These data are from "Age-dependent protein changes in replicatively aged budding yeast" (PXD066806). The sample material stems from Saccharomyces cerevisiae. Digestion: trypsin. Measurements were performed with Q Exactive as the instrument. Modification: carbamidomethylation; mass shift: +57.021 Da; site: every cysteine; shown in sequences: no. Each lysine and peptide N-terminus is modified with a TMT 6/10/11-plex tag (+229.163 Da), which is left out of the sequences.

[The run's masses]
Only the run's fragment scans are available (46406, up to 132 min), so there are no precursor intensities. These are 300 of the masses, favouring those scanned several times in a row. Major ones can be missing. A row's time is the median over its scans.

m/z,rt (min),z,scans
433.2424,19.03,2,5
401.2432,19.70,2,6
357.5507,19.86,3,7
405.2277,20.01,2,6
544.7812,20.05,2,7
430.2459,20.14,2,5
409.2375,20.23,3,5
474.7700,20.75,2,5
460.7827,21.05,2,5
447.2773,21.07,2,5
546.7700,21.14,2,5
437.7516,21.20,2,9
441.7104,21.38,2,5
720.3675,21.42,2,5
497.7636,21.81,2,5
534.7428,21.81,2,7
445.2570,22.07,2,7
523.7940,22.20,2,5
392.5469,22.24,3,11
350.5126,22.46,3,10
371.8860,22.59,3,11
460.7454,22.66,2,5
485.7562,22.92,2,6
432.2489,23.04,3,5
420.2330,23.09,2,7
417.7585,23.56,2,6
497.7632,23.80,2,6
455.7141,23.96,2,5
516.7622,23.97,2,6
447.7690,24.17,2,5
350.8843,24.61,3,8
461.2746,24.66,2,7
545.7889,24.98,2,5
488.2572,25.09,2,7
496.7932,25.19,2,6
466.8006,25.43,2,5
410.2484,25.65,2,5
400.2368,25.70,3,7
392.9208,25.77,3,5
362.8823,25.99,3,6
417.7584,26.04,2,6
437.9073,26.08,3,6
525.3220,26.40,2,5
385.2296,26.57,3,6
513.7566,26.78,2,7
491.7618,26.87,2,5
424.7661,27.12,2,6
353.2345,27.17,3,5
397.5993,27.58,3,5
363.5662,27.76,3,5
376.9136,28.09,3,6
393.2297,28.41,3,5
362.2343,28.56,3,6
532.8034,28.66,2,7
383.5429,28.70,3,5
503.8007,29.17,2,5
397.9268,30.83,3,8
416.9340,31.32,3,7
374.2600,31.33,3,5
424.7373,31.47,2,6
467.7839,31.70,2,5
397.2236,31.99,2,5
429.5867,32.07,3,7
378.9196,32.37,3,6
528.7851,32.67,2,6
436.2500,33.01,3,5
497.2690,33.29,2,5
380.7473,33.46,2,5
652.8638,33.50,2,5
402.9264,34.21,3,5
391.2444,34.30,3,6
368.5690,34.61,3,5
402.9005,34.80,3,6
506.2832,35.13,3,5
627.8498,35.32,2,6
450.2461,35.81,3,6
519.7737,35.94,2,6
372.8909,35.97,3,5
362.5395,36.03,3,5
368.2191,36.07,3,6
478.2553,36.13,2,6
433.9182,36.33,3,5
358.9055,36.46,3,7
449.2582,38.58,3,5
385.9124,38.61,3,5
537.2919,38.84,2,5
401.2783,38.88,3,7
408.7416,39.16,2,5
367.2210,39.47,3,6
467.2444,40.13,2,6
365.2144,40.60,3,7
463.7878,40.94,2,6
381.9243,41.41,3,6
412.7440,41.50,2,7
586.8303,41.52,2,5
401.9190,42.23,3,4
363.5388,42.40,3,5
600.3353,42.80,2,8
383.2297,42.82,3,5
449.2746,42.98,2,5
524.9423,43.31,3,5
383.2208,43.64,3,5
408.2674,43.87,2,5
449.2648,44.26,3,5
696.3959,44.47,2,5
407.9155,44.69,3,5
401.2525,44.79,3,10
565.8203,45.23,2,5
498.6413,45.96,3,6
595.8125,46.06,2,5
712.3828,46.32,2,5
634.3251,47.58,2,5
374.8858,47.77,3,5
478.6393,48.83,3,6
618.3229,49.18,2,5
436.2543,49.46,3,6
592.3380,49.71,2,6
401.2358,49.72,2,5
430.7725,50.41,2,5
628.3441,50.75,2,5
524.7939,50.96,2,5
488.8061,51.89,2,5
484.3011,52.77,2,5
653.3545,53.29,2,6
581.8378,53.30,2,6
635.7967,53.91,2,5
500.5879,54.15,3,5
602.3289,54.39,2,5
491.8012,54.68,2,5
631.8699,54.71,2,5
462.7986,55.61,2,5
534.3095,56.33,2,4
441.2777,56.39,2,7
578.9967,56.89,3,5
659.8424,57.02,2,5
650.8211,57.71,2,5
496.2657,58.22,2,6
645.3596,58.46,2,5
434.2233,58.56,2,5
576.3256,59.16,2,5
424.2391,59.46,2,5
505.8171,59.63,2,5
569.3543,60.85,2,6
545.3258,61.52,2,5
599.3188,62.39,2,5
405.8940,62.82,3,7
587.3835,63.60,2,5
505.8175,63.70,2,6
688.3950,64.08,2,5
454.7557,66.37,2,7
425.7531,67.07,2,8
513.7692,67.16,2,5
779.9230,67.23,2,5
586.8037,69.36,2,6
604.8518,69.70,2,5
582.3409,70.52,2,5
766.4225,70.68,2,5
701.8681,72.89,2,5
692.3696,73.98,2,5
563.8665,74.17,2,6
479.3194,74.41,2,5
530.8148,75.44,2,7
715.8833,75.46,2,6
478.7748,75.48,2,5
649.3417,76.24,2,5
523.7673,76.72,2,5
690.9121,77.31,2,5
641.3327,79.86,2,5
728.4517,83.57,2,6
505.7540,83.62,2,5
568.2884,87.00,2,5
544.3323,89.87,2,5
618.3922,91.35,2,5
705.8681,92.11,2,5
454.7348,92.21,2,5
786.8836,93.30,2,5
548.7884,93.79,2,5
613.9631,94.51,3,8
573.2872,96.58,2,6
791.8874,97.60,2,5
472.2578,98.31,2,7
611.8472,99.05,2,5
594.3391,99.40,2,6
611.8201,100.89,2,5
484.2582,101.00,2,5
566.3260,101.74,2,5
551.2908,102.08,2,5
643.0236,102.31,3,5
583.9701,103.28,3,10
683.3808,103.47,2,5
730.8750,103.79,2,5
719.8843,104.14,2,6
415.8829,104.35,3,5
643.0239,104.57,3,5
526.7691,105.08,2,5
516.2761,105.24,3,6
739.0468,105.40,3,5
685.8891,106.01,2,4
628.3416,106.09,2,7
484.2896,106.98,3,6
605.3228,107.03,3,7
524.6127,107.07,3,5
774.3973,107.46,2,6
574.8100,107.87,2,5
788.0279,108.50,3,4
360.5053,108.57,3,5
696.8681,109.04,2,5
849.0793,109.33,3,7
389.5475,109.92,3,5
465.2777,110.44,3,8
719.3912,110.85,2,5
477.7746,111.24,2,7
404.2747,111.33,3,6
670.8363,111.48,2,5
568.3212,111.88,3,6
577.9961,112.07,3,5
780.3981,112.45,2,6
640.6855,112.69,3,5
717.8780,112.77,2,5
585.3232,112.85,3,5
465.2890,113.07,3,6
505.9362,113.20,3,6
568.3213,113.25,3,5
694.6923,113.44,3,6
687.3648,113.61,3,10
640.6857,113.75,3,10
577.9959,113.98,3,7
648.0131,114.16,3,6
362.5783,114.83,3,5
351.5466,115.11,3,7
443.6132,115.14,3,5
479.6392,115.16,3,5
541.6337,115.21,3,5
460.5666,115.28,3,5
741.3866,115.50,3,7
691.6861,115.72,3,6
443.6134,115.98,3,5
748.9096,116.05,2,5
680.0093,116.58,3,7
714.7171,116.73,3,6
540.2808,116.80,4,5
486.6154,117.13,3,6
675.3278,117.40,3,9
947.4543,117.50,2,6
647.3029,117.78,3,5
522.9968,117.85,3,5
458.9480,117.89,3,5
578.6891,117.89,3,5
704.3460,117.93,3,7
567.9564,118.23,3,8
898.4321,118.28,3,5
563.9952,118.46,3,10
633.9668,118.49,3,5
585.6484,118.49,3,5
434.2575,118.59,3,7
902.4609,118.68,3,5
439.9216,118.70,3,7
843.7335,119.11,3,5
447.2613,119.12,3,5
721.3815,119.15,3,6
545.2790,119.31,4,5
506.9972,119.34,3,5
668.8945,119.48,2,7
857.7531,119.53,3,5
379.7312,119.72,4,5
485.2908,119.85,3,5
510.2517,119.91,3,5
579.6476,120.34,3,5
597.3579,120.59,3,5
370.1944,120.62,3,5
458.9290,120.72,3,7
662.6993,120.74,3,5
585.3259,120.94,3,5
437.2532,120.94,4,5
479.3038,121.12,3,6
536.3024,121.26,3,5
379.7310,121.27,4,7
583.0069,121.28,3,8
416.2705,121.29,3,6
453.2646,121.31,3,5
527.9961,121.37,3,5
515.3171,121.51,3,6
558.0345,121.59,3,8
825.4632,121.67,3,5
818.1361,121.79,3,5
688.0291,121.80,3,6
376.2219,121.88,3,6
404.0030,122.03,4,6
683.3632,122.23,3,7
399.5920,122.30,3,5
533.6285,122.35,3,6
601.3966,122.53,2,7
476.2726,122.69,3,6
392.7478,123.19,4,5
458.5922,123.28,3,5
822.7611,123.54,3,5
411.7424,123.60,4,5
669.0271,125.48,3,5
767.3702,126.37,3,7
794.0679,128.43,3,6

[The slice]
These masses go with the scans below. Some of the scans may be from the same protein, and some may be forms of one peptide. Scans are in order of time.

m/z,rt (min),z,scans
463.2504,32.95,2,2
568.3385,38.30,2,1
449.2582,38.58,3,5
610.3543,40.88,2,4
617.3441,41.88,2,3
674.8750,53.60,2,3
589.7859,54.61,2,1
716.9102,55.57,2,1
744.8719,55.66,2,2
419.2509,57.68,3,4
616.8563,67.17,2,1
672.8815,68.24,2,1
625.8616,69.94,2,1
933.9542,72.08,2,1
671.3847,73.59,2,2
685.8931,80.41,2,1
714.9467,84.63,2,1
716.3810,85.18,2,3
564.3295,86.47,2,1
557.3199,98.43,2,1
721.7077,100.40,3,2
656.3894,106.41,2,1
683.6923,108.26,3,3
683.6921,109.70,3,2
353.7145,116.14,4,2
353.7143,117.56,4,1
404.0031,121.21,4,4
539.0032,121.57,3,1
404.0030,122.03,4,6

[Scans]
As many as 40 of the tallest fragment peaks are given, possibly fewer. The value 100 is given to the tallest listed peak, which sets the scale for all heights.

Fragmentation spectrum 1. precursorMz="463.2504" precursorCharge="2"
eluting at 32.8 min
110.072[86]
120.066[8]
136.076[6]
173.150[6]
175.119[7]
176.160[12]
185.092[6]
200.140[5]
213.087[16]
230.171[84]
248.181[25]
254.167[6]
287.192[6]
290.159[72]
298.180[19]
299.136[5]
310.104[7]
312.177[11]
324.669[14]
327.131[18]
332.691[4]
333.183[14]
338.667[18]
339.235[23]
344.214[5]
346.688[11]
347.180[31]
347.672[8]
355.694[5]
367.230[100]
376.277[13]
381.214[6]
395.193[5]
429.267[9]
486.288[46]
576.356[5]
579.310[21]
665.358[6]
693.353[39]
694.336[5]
Labelled peaks: -
Peptide matches: not identified

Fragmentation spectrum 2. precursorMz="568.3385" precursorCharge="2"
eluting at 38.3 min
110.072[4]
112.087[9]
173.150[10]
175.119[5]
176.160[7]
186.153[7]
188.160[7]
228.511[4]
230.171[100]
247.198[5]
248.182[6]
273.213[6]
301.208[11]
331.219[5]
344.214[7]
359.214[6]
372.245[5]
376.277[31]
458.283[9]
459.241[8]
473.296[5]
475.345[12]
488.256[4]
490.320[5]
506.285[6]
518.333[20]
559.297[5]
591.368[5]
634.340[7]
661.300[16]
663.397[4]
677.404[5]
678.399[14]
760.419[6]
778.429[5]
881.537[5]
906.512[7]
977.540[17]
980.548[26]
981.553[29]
Labelled peaks: -
Peptide matches: unassigned

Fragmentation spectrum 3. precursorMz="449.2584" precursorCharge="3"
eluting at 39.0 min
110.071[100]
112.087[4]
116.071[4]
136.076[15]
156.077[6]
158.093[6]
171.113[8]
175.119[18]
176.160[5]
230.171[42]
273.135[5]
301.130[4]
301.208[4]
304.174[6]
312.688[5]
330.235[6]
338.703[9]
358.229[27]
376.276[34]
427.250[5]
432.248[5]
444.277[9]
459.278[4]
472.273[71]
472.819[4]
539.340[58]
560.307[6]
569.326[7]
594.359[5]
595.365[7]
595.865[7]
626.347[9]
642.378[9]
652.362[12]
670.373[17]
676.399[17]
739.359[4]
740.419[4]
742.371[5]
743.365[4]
Labelled peaks: imm(H) 110.071, b2 472.273, y2 539.340, tag ion 230.171, y1 376.276, b1 358.229, b4 670.373, y3 676.399, imm(Y) 136.076, b4-H2O 652.362, y3++ 338.703, a2 444.277, a4 642.378, b3 569.326, a1 330.235, int HY-CO 273.135, int HY 301.130
Peptide matches:
  QNPTHYK 0.99

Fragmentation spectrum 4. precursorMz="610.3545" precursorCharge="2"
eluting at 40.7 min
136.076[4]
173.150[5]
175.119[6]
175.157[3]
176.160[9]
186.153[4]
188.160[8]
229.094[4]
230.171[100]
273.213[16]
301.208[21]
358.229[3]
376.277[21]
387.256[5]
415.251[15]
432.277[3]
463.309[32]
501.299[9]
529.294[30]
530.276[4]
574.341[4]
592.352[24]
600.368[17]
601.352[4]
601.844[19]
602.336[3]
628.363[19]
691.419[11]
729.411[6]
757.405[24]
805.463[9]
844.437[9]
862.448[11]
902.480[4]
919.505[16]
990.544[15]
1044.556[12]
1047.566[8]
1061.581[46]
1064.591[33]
Labelled peaks: tag ion 230.171, y2 463.309, b3 529.294, b5 757.405, y3 592.352, b1 301.208, y1 376.277, precursor-NH3++ 601.844, b4 628.363, a4 600.368, a1 273.213, y6 919.505, b2 415.251, y4 691.419, y5 805.463, a3 501.299, b6 844.437, a5 729.411, a2 387.256, precursor-H2O++ 601.352, y3-H2O 574.341, int NN 229.094, y6-NH3 902.480
Peptide matches:
  ANNVESK 0.99

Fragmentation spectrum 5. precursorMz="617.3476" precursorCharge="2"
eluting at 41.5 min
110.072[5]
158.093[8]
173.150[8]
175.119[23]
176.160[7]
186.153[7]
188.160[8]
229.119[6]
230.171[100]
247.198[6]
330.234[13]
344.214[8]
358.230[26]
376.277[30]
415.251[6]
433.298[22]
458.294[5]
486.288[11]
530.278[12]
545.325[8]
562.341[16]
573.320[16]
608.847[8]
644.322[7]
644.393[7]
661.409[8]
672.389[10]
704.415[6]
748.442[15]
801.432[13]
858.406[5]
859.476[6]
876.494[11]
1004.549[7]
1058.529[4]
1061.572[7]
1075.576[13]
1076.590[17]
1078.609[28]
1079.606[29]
Labelled peaks: tag ion 230.171, y1 376.277, y5-H2O 801.432, b3 530.278, b1 344.214, b4 644.322, b2 415.251, y4 704.415
Peptide matches:
  NADNVDK 0.98

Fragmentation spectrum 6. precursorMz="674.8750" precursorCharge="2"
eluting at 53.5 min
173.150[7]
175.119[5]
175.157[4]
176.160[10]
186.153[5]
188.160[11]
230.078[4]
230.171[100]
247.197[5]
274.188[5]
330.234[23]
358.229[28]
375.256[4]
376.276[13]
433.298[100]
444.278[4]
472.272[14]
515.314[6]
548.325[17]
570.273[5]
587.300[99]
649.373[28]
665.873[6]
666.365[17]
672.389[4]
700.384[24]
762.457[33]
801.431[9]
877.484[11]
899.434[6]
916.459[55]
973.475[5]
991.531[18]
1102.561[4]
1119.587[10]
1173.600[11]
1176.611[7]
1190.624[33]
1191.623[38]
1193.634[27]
Labelled peaks: y2 433.298, tag ion 230.171, b3 587.300, b6 916.459, y5 762.457, b1 358.229, y4 649.373, b4 700.384, a1 330.234, y7 991.531, precursor-NH3++ 666.365, y3 548.325, b2 472.272, y1 376.276, y6 877.484, b5 801.431, b6-NH3 899.434, precursor-H2O++ 665.873, b3-NH3 570.273, b7 973.475, a2 444.278, a4 672.389, int ND 230.078
Peptide matches:
  QNDITDGK 0.99

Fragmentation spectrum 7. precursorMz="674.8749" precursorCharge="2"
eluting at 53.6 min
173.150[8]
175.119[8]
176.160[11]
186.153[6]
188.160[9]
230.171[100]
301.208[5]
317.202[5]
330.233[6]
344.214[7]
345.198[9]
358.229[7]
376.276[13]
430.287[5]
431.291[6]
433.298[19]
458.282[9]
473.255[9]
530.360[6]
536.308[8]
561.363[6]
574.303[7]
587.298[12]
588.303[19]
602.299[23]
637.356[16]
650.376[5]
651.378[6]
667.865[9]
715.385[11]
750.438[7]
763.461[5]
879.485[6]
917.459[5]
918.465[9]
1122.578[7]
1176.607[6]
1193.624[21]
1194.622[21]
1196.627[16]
Same precursor as scan 6 and at about the same time. Recurring here: that scan's b1, b3, y1 and y2.
Labelled peaks: tag ion 230.171, y2 433.298, y1 376.276, b3 587.298, b1 358.229, a1 330.233
Peptide matches:
  QNDITDGK 0.90

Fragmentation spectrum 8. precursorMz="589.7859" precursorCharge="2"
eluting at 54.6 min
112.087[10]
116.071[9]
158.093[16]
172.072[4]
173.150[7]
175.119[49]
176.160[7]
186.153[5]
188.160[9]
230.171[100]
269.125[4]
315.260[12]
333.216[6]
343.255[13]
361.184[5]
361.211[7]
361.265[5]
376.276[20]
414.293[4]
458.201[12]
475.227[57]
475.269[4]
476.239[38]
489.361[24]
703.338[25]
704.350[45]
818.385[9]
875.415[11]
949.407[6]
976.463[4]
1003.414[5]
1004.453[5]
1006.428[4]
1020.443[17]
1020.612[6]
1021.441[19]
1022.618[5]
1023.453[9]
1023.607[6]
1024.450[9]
Labelled peaks: tag ion 230.171, y4 475.227, y1 175.119, b4 704.350, b2 476.239, y6 703.338, y1-NH3 158.093, y4-NH3 458.201, b6 875.415, imm(R-NH3) 112.087, b1 361.211, a1 333.216, y3 361.184, b7 1004.453, a7 976.463, int NG 172.072
Peptide matches:
  MDLDNGER 0.99

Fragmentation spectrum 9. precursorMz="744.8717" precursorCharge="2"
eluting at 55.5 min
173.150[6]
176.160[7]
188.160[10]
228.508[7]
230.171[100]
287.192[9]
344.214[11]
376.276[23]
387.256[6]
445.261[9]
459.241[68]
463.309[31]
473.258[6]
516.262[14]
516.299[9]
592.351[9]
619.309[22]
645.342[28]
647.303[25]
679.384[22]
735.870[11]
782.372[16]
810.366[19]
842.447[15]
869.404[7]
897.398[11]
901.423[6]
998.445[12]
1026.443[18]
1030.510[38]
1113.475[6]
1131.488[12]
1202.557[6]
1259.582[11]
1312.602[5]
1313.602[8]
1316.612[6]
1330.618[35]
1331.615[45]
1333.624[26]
Labelled peaks: tag ion 230.171, b3 459.241, y7 1030.510, y2 463.309, b5 647.303, y1 376.276, a5 619.309, y4 679.384, b6 810.366, b8 1026.443, a6 782.372, y5 842.447, b4 516.262, a8 998.445, precursor-H2O++ 735.870, b2 344.214, b7 897.398, y3 592.351, b1 287.192, a7 869.404, y9 1202.557, b9 1113.475
Peptide matches:
  GGDGMYSESK 0.99

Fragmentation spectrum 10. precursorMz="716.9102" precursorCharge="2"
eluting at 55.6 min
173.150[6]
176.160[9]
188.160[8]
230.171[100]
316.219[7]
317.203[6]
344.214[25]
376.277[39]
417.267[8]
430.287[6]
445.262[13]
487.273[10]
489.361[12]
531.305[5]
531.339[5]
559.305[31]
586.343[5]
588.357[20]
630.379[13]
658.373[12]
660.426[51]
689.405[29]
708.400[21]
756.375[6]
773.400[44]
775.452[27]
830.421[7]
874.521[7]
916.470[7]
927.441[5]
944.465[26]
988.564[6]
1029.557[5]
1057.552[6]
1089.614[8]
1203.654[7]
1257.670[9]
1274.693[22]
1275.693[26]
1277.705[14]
Labelled peaks: tag ion 230.171, y4 660.426, b5 773.400, y1 376.277, b3 559.305, y5 775.452, b7 944.465, b1 344.214, precursor-NH3++ 708.400, a4 630.379, b2 445.262, b4 658.373, y2 489.361, a2 417.267, y8 1089.614, a7 916.470, y6 874.521, b6 830.421, a1 316.219, b8 1057.552, y7 988.564, b5-NH3 756.375, a3 531.305, a8 1029.557, b7-NH3 927.441
Peptide matches:
  NTNVDGNIK 0.99

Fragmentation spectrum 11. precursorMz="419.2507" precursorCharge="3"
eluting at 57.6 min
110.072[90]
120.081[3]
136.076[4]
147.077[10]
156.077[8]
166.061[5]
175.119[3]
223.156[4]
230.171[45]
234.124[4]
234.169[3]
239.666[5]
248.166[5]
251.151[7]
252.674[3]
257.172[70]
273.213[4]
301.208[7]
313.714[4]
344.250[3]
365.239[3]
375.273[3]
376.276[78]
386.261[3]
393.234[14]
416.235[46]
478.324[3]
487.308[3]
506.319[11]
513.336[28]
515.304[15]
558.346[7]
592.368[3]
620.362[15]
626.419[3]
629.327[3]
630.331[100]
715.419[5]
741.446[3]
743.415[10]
Labelled peaks: b4 630.331, imm(H) 110.072, y1 376.276, y2++ 257.172, b2 416.235, tag ion 230.171, y2 513.336, b3 515.304, b5 743.415, b1 301.208, int LH 251.151, a5 715.419, y3++ 313.714, a1 273.213, int LH-CO 223.156, a3 487.308, y3 626.419, y4 741.446
Peptide matches:
  ADVDLHK 0.98

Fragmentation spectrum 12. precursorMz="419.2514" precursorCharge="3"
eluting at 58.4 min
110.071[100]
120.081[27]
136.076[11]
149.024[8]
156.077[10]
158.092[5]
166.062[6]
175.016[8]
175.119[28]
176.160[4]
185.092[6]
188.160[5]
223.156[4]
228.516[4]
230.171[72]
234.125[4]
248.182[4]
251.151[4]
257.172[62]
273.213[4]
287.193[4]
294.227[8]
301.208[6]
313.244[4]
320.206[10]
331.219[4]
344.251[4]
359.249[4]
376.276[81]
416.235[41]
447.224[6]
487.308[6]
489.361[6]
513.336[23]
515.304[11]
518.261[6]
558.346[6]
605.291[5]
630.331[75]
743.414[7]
The same precursor as scan 11. The peaks in common include that scan's b1, b2, b3, b4, b5, y1, y2 and y2++.
Labelled peaks: imm(H) 110.071, y1 376.276, b4 630.331, tag ion 230.171, y2++ 257.172, b2 416.235, y2 513.336, b3 515.304, b5 743.414, b1 301.208, a3 487.308, int LH 251.151, y1-NH3 359.249, int LH-CO 223.156, a1 273.213
Peptide matches:
  ADVDLHK 0.99

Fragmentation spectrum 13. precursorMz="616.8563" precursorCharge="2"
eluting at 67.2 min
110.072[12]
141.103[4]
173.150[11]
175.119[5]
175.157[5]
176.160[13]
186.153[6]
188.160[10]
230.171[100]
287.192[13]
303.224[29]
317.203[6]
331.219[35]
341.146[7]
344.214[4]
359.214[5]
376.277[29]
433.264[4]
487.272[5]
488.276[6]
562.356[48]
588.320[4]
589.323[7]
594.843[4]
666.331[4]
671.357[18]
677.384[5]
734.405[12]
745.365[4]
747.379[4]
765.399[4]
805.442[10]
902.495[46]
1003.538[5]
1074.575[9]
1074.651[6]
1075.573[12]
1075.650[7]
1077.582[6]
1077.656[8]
Labelled peaks: tag ion 230.171, y2 562.356, y6 902.495, b1 331.219, a1 303.224, y1 376.277, b5 671.357, y4 734.405, y5 805.442, int PAGD 341.146, y3 677.384
Peptide matches:
  TPAGDWK 0.99

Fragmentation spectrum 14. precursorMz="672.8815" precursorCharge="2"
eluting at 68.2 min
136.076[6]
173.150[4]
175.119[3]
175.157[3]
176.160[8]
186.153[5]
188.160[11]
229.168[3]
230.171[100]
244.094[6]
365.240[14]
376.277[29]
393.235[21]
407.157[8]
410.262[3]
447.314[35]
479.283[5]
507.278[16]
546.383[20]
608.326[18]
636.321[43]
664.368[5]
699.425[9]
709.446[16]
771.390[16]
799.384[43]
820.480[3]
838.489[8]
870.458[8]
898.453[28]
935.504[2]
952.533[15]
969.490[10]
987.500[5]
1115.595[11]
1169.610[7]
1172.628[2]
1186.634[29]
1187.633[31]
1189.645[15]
Labelled peaks: tag ion 230.171, b4 799.384, b3 636.321, y2 447.314, y1 376.277, b5 898.453, b1 393.235, y3 546.383, a3 608.326, y4 709.446, a4 771.390, b2 507.278, y6 952.533, a1 365.240, b6 969.490, y5 838.489, a5 870.458, int NEY 407.157, imm(Y) 136.076, int NE 244.094, precursor-NH3++ 664.368, a2 479.283, y5-H2O 820.480, y6-NH3 935.504
Peptide matches:
  YNEYVAK 0.99

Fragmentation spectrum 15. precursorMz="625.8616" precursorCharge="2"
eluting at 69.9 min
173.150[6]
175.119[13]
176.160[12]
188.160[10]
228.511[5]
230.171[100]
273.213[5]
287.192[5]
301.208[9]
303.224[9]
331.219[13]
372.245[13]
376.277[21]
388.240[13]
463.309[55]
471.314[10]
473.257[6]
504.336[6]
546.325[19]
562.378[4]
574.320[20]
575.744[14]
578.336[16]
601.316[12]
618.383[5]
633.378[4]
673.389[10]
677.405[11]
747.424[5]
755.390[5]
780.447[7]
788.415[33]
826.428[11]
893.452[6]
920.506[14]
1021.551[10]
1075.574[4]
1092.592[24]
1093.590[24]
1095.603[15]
Labelled peaks: tag ion 230.171, y2 463.309, b5 788.415, y1 376.277, b3 574.320, a3 546.325, y3 578.336, y6 920.506, b1 331.219, b2 388.240, y4 677.405, b4 673.389, a1 303.224
Peptide matches:
  TGWVDSK 0.99

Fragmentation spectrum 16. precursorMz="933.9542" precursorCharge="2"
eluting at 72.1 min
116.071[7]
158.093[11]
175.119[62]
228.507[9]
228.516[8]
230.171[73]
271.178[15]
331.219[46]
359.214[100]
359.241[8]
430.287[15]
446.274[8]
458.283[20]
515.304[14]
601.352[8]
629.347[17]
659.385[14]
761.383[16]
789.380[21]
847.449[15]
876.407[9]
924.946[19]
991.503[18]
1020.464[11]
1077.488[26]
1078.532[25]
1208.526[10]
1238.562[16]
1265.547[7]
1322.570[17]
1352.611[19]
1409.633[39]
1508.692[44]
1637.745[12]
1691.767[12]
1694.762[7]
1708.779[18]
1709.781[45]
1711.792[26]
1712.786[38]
Labelled peaks: b1 359.214, tag ion 230.171, y1 175.119, a1 331.219, y15 1409.633, b9 1077.488, y12 1078.532, b5 789.380, b2 458.283, y14 1352.611, precursor-H2O++ 924.946, y11 991.503, b12 1322.570, b4 629.347, y13 1238.562, a5 761.383, y2-NH3 271.178, a2 430.287, y9 847.449, y7 659.385, b3 515.304, b8 1020.464, y1-NH3 158.093, b10 1208.526, b6 876.407, y4 446.274, y3 359.241, a4 601.352, b11 1265.547
Peptide matches:
  EVGNCSGSGMGGVSALR 0.99

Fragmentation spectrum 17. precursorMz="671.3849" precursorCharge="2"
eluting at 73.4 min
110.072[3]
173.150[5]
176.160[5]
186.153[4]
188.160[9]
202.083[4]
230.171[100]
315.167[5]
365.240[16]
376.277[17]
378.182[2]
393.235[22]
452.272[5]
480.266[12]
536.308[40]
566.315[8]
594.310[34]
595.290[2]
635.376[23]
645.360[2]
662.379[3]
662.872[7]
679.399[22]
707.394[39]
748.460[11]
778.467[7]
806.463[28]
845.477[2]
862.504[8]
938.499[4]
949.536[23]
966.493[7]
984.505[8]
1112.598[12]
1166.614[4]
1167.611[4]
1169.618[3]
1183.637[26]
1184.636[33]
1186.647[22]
Labelled peaks: tag ion 230.171, y2 536.308, b4 707.394, b3 594.310, b5 806.463, y6 949.536, y3 635.376, b1 393.235, a4 679.399, y1 376.277, a1 365.240, b2 480.266, y4 748.460, y5 862.504, a3 566.315, b6 966.493, precursor-NH3++ 662.872, a5 778.467, a2 452.272, int SNL 315.167, int SN 202.083, a6 938.499, precursor-H2O++ 662.379, y5-NH3 845.477
Peptide matches:
  YSNLVCK 0.90

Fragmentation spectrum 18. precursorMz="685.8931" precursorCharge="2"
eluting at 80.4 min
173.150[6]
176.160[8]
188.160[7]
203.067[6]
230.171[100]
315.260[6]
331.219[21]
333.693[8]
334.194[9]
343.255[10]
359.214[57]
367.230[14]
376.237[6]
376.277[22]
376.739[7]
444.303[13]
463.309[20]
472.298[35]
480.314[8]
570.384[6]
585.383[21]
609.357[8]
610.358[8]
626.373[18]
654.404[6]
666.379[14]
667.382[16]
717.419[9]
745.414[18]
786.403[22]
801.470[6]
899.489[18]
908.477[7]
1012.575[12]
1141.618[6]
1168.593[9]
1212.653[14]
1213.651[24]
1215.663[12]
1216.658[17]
Labelled peaks: tag ion 230.171, b1 359.214, b2 472.298, y1 376.277, y4 786.403, b3 585.383, a1 331.219, y2 463.309, b4 745.414, y5 899.489, y3 626.373, a2 444.303, y6 1012.575, a4 717.419, b5 908.477
Peptide matches:
  EILCYSK 0.99

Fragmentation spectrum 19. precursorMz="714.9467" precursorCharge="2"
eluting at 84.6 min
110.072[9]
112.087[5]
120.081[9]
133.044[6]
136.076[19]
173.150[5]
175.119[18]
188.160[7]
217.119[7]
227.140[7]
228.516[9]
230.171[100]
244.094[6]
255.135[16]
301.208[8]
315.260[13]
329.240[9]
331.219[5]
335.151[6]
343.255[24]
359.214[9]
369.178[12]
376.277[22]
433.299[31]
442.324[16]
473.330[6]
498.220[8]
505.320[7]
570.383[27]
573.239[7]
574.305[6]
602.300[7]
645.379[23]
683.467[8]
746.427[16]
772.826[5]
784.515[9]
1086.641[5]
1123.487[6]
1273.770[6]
Labelled peaks: tag ion 230.171, y2 433.299, b3 570.383, b1 343.255, y4 645.379, y1 376.277, b2 442.324, y5 746.427, a1 315.260, b5 784.515, b4 683.467, y8 1086.641
Peptide matches:
  LVQITPDGK 0.99

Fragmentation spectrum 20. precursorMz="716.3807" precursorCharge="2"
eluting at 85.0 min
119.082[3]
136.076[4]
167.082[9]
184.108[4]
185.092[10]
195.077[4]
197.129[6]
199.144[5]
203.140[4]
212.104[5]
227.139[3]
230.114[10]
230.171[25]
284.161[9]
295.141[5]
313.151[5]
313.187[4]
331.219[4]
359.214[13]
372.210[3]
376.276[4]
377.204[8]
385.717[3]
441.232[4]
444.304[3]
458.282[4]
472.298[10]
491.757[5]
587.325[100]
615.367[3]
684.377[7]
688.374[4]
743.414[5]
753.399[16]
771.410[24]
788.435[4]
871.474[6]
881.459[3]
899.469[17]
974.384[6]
Labelled peaks: b3 587.325, tag ion 230.171, b5 771.410, b6 899.469, b5-H2O 753.399, b1 359.214, b2 472.298, int PS 185.092, int QT 230.114, int PS-H2O 167.082, b4 684.377, a6 871.474, int PSQ-H2O 295.141, int PSQ 313.151, int QT-H2O 212.104, a5 743.414, y3-H2O 313.187, y2 203.140, a1 331.219, b6-H2O 881.459, a2 444.304
Peptide matches:
  EIDPSQTTQLA 0.99

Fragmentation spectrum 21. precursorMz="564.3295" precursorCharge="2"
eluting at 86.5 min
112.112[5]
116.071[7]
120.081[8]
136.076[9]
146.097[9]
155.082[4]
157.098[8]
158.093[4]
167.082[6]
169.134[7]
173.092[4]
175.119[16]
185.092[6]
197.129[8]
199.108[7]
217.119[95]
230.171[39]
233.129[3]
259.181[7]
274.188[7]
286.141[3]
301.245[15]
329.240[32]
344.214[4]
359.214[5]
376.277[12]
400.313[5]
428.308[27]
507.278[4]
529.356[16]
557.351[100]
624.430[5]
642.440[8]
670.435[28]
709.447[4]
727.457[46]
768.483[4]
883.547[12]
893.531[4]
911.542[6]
Labelled peaks: b3 557.351, y2 217.119, b5 727.457, tag ion 230.171, b1 329.240, b4 670.435, b2 428.308, a3 529.356, a1 301.245, a7 883.547, int PS-CO 157.098, a4 642.440, y2-H2O 199.108, int PS-H2O 167.082, b7 911.542, int PS 185.092, a2 400.313, int GP 155.082, b5-H2O 709.447, b7-H2O 893.531, y3-H2O 286.141
Peptide matches:
  VVEIGPSPT 0.99

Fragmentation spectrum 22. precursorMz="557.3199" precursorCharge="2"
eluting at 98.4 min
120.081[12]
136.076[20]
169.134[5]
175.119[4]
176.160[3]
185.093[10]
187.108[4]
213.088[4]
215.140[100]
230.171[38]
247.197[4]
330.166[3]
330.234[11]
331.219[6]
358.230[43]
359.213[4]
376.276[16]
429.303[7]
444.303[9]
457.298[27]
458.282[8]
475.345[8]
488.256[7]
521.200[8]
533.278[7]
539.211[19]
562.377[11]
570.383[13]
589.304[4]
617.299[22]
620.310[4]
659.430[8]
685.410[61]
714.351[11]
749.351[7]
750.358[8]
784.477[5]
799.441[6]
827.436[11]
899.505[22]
Labelled peaks: y2 215.140, b4 685.410, b1 358.230, tag ion 230.171, b2 457.298, b6 899.505, b3 570.383, a1 330.234, int DP-CO 185.093, a2 429.303, b5 784.477, int DP 213.088, y3 330.166
Peptide matches:
  QVLDVDPV 0.99

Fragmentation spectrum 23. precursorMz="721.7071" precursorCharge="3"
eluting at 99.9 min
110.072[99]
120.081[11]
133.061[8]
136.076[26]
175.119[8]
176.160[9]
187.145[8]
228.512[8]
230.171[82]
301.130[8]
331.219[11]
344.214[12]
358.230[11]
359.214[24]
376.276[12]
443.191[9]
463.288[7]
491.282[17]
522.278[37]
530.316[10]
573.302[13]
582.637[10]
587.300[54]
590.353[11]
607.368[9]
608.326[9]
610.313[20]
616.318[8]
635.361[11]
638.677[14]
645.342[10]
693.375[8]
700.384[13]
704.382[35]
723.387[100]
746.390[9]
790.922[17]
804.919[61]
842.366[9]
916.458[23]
Against scan 6, this peptide measures about 814.36 Da heavier. Shared peaks include scan 6's b1, b3, b4 and b6.
Labelled peaks: b9++ 723.387, imm(H) 110.072, tag ion 230.171, b10++ 804.919, b3 587.300, imm(Y) 136.076, b6 916.458, b4 700.384, b1 358.230, int DGK 530.316, int DGKD 645.342, int YH 301.130, y1 133.061, int GKDY 693.375
Peptide matches:
  QNDITDGKDYHTLAN 0.99

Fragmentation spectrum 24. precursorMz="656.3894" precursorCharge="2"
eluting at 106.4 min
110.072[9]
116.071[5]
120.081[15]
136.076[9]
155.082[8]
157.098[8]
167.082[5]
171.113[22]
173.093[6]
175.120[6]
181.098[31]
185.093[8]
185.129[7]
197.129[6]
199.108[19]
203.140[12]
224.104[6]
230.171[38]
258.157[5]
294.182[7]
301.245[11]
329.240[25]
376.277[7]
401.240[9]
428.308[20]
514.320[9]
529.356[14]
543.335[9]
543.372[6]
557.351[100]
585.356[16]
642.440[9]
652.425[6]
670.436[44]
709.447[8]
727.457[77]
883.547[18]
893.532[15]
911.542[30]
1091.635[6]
Relative to scan 21, the neutral mass is about 184.12 Da heavier. The peaks in common include scan 21's b1, b2, b3, b4, b5 and b7. Shifted by that mass: that scan's y2 to 401.240 (y4 here).
Labelled peaks: b3 557.351, b5 727.457, b4 670.436, tag ion 230.171, int PT-H2O 181.098, b7 911.542, b1 329.240, int IG 171.113, b2 428.308, int PT 199.108, a7 883.547, b7-H2O 893.532, a3 529.356, y2 203.140, a1 301.245, a4 642.440, y4 401.240, b5-H2O 709.447, int PS 185.093, int PS-CO 157.098, int GP 155.082, y2-H2O 185.129, b4-H2O 652.425, b9-H2O 1091.635, int PS-H2O 167.082
Peptide matches:
  VVEIGPSPTLA 0.99

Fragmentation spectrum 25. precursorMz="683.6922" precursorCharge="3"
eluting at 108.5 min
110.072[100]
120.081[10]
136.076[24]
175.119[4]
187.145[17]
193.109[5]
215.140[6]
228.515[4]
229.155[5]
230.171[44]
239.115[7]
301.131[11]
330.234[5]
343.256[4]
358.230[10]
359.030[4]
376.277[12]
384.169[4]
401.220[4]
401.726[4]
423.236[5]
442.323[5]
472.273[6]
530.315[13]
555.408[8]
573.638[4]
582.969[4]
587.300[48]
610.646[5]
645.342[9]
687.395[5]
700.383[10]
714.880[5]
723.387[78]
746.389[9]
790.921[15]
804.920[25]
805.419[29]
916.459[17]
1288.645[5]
Compared with scan 23, the neutral mass is about 114.04 Da lighter. Shared peaks include scan 23's b1, b3, b4, b6, b9++ and b10++.
Labelled peaks: imm(H) 110.072, b9++ 723.387, b3 587.300, tag ion 230.171, b10++ isotope 805.419, b10++ 804.920, imm(Y) 136.076, int IT-CO 187.145, b6 916.459, int DGK 530.315, int YH 301.131, b4 700.383, b1 358.230, int DGKD 645.342, int HT 239.115, int IT 215.140, b2 472.273, b9-NH3++ 714.880, a1 330.234, y4-H2O 423.236
Peptide matches:
  QNDITDGKDYHTLA 0.99

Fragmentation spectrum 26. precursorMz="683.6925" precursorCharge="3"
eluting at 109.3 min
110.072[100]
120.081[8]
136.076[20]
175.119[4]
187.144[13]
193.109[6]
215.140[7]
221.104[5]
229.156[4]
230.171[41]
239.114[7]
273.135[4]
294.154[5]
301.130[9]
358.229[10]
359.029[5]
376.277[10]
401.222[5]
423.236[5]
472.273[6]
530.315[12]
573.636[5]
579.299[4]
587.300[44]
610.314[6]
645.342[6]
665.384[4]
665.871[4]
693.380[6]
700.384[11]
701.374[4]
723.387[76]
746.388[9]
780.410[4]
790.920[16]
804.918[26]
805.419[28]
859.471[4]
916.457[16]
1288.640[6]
The same precursor as scan 25. The peaks in common include that scan's b1, b2, b3, b4, b6, b9++ and b10++.
Labelled peaks: imm(H) 110.072, b9++ 723.387, b3 587.300, tag ion 230.171, b10++ isotope 805.419, b10++ 804.918, imm(Y) 136.076, b6 916.457, int IT-CO 187.144, int DGK 530.315, b4 700.384, b1 358.229, int YH 301.130, int IT 215.140, int HT 239.114, int DGKD 645.342, b2 472.273, int GKDY 693.380, y4-H2O 423.236, int HT-H2O 221.104, int YH-CO 273.135, b8++ 665.871
Peptide matches:
  QNDITDGKDYHTLA 0.99

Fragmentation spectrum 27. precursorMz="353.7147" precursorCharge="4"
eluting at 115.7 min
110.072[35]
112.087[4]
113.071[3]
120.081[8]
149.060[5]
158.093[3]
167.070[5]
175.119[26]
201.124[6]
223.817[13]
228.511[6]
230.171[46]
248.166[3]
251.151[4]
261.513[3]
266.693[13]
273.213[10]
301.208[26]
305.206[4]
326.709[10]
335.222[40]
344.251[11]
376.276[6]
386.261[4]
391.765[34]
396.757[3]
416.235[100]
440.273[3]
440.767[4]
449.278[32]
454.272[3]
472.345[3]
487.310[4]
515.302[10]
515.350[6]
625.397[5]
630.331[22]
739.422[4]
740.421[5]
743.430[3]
Against scan 12, the neutral mass is about 156.10 Da heavier. Recurring here: that scan's b1, b2, b3 and b4. Moved by the same mass, divided by the ion's charge: scan 12's y2++ to 335.222 (y3++ here).
Labelled peaks: b2 416.235, tag ion 230.171, y3++ 335.222, imm(H) 110.072, y4++ 391.765, y5++ 449.278, b1 301.208, y1 175.119, b4 630.331, y2++ 266.693, y3+++ 223.817, a1 273.213, y3-NH3++ 326.709, b3 515.302, y2-NH3 515.350, a3 487.310, imm(R-NH3) 112.087, int LH 251.151, y5-NH3++ 440.767, y5-H2O++ 440.273, y1-NH3 158.093, y4+++ 261.513
Peptide matches:
  ADVDLHKR 0.99

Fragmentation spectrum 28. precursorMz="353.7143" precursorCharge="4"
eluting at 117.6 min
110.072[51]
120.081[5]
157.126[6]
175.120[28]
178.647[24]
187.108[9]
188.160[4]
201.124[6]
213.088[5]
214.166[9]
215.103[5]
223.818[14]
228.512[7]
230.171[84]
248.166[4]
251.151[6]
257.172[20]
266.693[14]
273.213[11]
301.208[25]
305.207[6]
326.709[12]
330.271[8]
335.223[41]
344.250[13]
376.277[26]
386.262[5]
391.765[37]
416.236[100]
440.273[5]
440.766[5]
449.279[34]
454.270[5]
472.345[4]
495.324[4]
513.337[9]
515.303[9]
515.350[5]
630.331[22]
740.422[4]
Same precursor as scan 27, but 2 min later. The peaks in common include that scan's b3, b4, y1, y2++, y3++, y3+++, y4++ and y5++.
Labelled peaks: b2 416.236, tag ion 230.171, imm(H) 110.072, y3++ 335.223, y4++ 391.765, y5++ 449.279, y1 175.120, b1 301.208, b4 630.331, y2++ 266.693, y3+++ 223.818, y3-NH3++ 326.709, a1 273.213, int DV-CO 187.108, b3 515.303, int LH 251.151, y2-NH3 515.350, y5-NH3++ 440.766, int DV 215.103, y5-H2O++ 440.273, int HK 495.324
Peptide matches:
  ADVDLHKR 0.99

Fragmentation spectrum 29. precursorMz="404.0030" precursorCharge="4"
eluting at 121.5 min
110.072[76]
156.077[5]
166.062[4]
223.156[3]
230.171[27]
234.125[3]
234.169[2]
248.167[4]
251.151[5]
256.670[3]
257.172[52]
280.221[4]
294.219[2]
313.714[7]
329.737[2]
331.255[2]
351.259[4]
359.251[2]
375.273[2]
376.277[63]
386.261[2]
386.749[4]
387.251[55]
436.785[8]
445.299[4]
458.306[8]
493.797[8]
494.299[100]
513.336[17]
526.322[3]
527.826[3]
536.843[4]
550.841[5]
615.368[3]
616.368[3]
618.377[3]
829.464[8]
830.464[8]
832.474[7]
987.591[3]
Against scan 12, the neutral mass is about 357.25 Da heavier. Shared peaks include that scan's y1, y2 and y2++. Shifted by that mass: that scan's b4 to 987.591 (b5 here).
Labelled peaks: b5++ 494.299, imm(H) 110.072, y1 376.277, b3++ 387.251, y2++ 257.172, tag ion 230.171, y2 513.336, b4++ 436.785, y3++ 313.714, int LH 251.151, b6++ 550.841, b5 987.591, int LH-CO 223.156, b1++ 294.219, b2++ 329.737, y1-NH3 359.251
Peptide matches:
  KADVDLHK 0.99

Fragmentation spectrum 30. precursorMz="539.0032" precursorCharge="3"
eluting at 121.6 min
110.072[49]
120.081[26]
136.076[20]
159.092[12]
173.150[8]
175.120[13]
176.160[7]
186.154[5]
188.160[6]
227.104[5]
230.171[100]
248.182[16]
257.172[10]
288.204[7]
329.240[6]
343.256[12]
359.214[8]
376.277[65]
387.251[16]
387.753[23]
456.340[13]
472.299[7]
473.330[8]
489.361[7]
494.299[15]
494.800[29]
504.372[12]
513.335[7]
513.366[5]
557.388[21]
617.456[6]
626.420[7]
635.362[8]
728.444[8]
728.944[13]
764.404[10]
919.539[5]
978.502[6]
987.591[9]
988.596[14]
Labelled peaks: tag ion 230.171, y1 376.277, imm(H) 110.072, b5++ isotope 494.800, b3++ isotope 387.753, b3++ 387.251, b5++ 494.299, b5 isotope 988.596, y2++ 257.172, b5 987.591, y3 626.420, y2 513.335
Peptide matches:
  KADVDLHK picked at isotope +2 0.95

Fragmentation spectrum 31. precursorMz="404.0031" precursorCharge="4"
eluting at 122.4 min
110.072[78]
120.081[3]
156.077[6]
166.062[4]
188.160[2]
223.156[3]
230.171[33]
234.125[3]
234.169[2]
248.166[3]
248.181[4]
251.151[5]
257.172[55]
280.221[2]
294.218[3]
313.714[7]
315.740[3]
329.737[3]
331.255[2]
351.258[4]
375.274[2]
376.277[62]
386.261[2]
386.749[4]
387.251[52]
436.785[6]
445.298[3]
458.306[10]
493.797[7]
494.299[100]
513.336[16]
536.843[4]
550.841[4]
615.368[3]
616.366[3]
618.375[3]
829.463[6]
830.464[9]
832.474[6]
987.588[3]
Same precursor as scan 29. Recurring here: scan 29's b4++, b5, b5++, b6++, y1, y2, y2++ and y3++.
Labelled peaks: b5++ 494.299, imm(H) 110.072, y1 376.277, y2++ 257.172, b3++ 387.251, tag ion 230.171, y2 513.336, y3++ 313.714, b4++ 436.785, int LH 251.151, b6++ 550.841, b5 987.588, int LH-CO 223.156, b1++ 294.218, b2++ 329.737
Peptide matches:
  KADVDLHK 0.99

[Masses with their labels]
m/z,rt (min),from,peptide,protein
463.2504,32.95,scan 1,unknown,-
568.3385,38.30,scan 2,unknown,-
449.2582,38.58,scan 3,QNPTHYK,RPS18A
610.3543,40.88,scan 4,ANNVESK,RPS18A
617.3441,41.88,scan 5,NADNVDK,FAS2
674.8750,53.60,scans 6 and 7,QNDITDGK,RPS18A
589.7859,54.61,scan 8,MDLDNGER,FAS2
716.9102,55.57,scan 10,NTNVDGNIK,RPS18A
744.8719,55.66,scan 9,GGDGMYSESK,FAS2
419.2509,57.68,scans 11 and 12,ADVDLHK,RPS18A
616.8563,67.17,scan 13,TPAGDWK,FAS2
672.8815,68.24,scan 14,YNEYVAK,FAS2
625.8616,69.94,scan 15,TGWVDSK,FAS2
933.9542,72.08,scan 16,EVGNCSGSGMGGVSALR,FAS2
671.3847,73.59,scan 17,YSNLVCK,RPS18A
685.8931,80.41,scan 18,EILCYSK,FAS2
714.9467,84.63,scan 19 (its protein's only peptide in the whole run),LVQITPDGK,SEC31 (rests on one peptide)
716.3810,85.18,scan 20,EIDPSQTTQLA,FAS2
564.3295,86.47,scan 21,VVEIGPSPT,FAS2
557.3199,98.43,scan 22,QVLDVDPV,FAS2
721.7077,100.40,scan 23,QNDITDGKDYHTLAN,RPS18A
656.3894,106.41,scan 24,VVEIGPSPTLA,FAS2
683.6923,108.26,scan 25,QNDITDGKDYHTLA,RPS18A
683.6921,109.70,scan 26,QNDITDGKDYHTLA,RPS18A
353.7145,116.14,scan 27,ADVDLHKR,RPS18A
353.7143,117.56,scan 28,ADVDLHKR,RPS18A
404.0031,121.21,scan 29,KADVDLHK,RPS18A
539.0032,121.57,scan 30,KADVDLHK picked at isotope +2,RPS18A
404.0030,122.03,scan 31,KADVDLHK,RPS18A

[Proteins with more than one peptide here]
- Scans 3, 4, 6, 7, 10, 11, 12, 17, 23, 25, 26, 27, 28, 29, 30 and 31: 10 peptides of Small ribosomal subunit protein uS13A (RPS18A, P0CX55). These scans cover residues 19-27, 42-57, 74-80 and 89-108 of its 146 residues.
- Scans 5, 8, 9, 13, 14, 15, 16, 18, 20, 21, 22 and 24: 12 peptides of Fatty acid synthase subunit alpha (FAS2, P19097). These scans cover residues 44-54, 77-83, 352-359, 482-489, 587-597, 644-650, 834-843, 1073-1079, 1242-1258, 1610-1616 and 1670-1676 of its 1887 residues.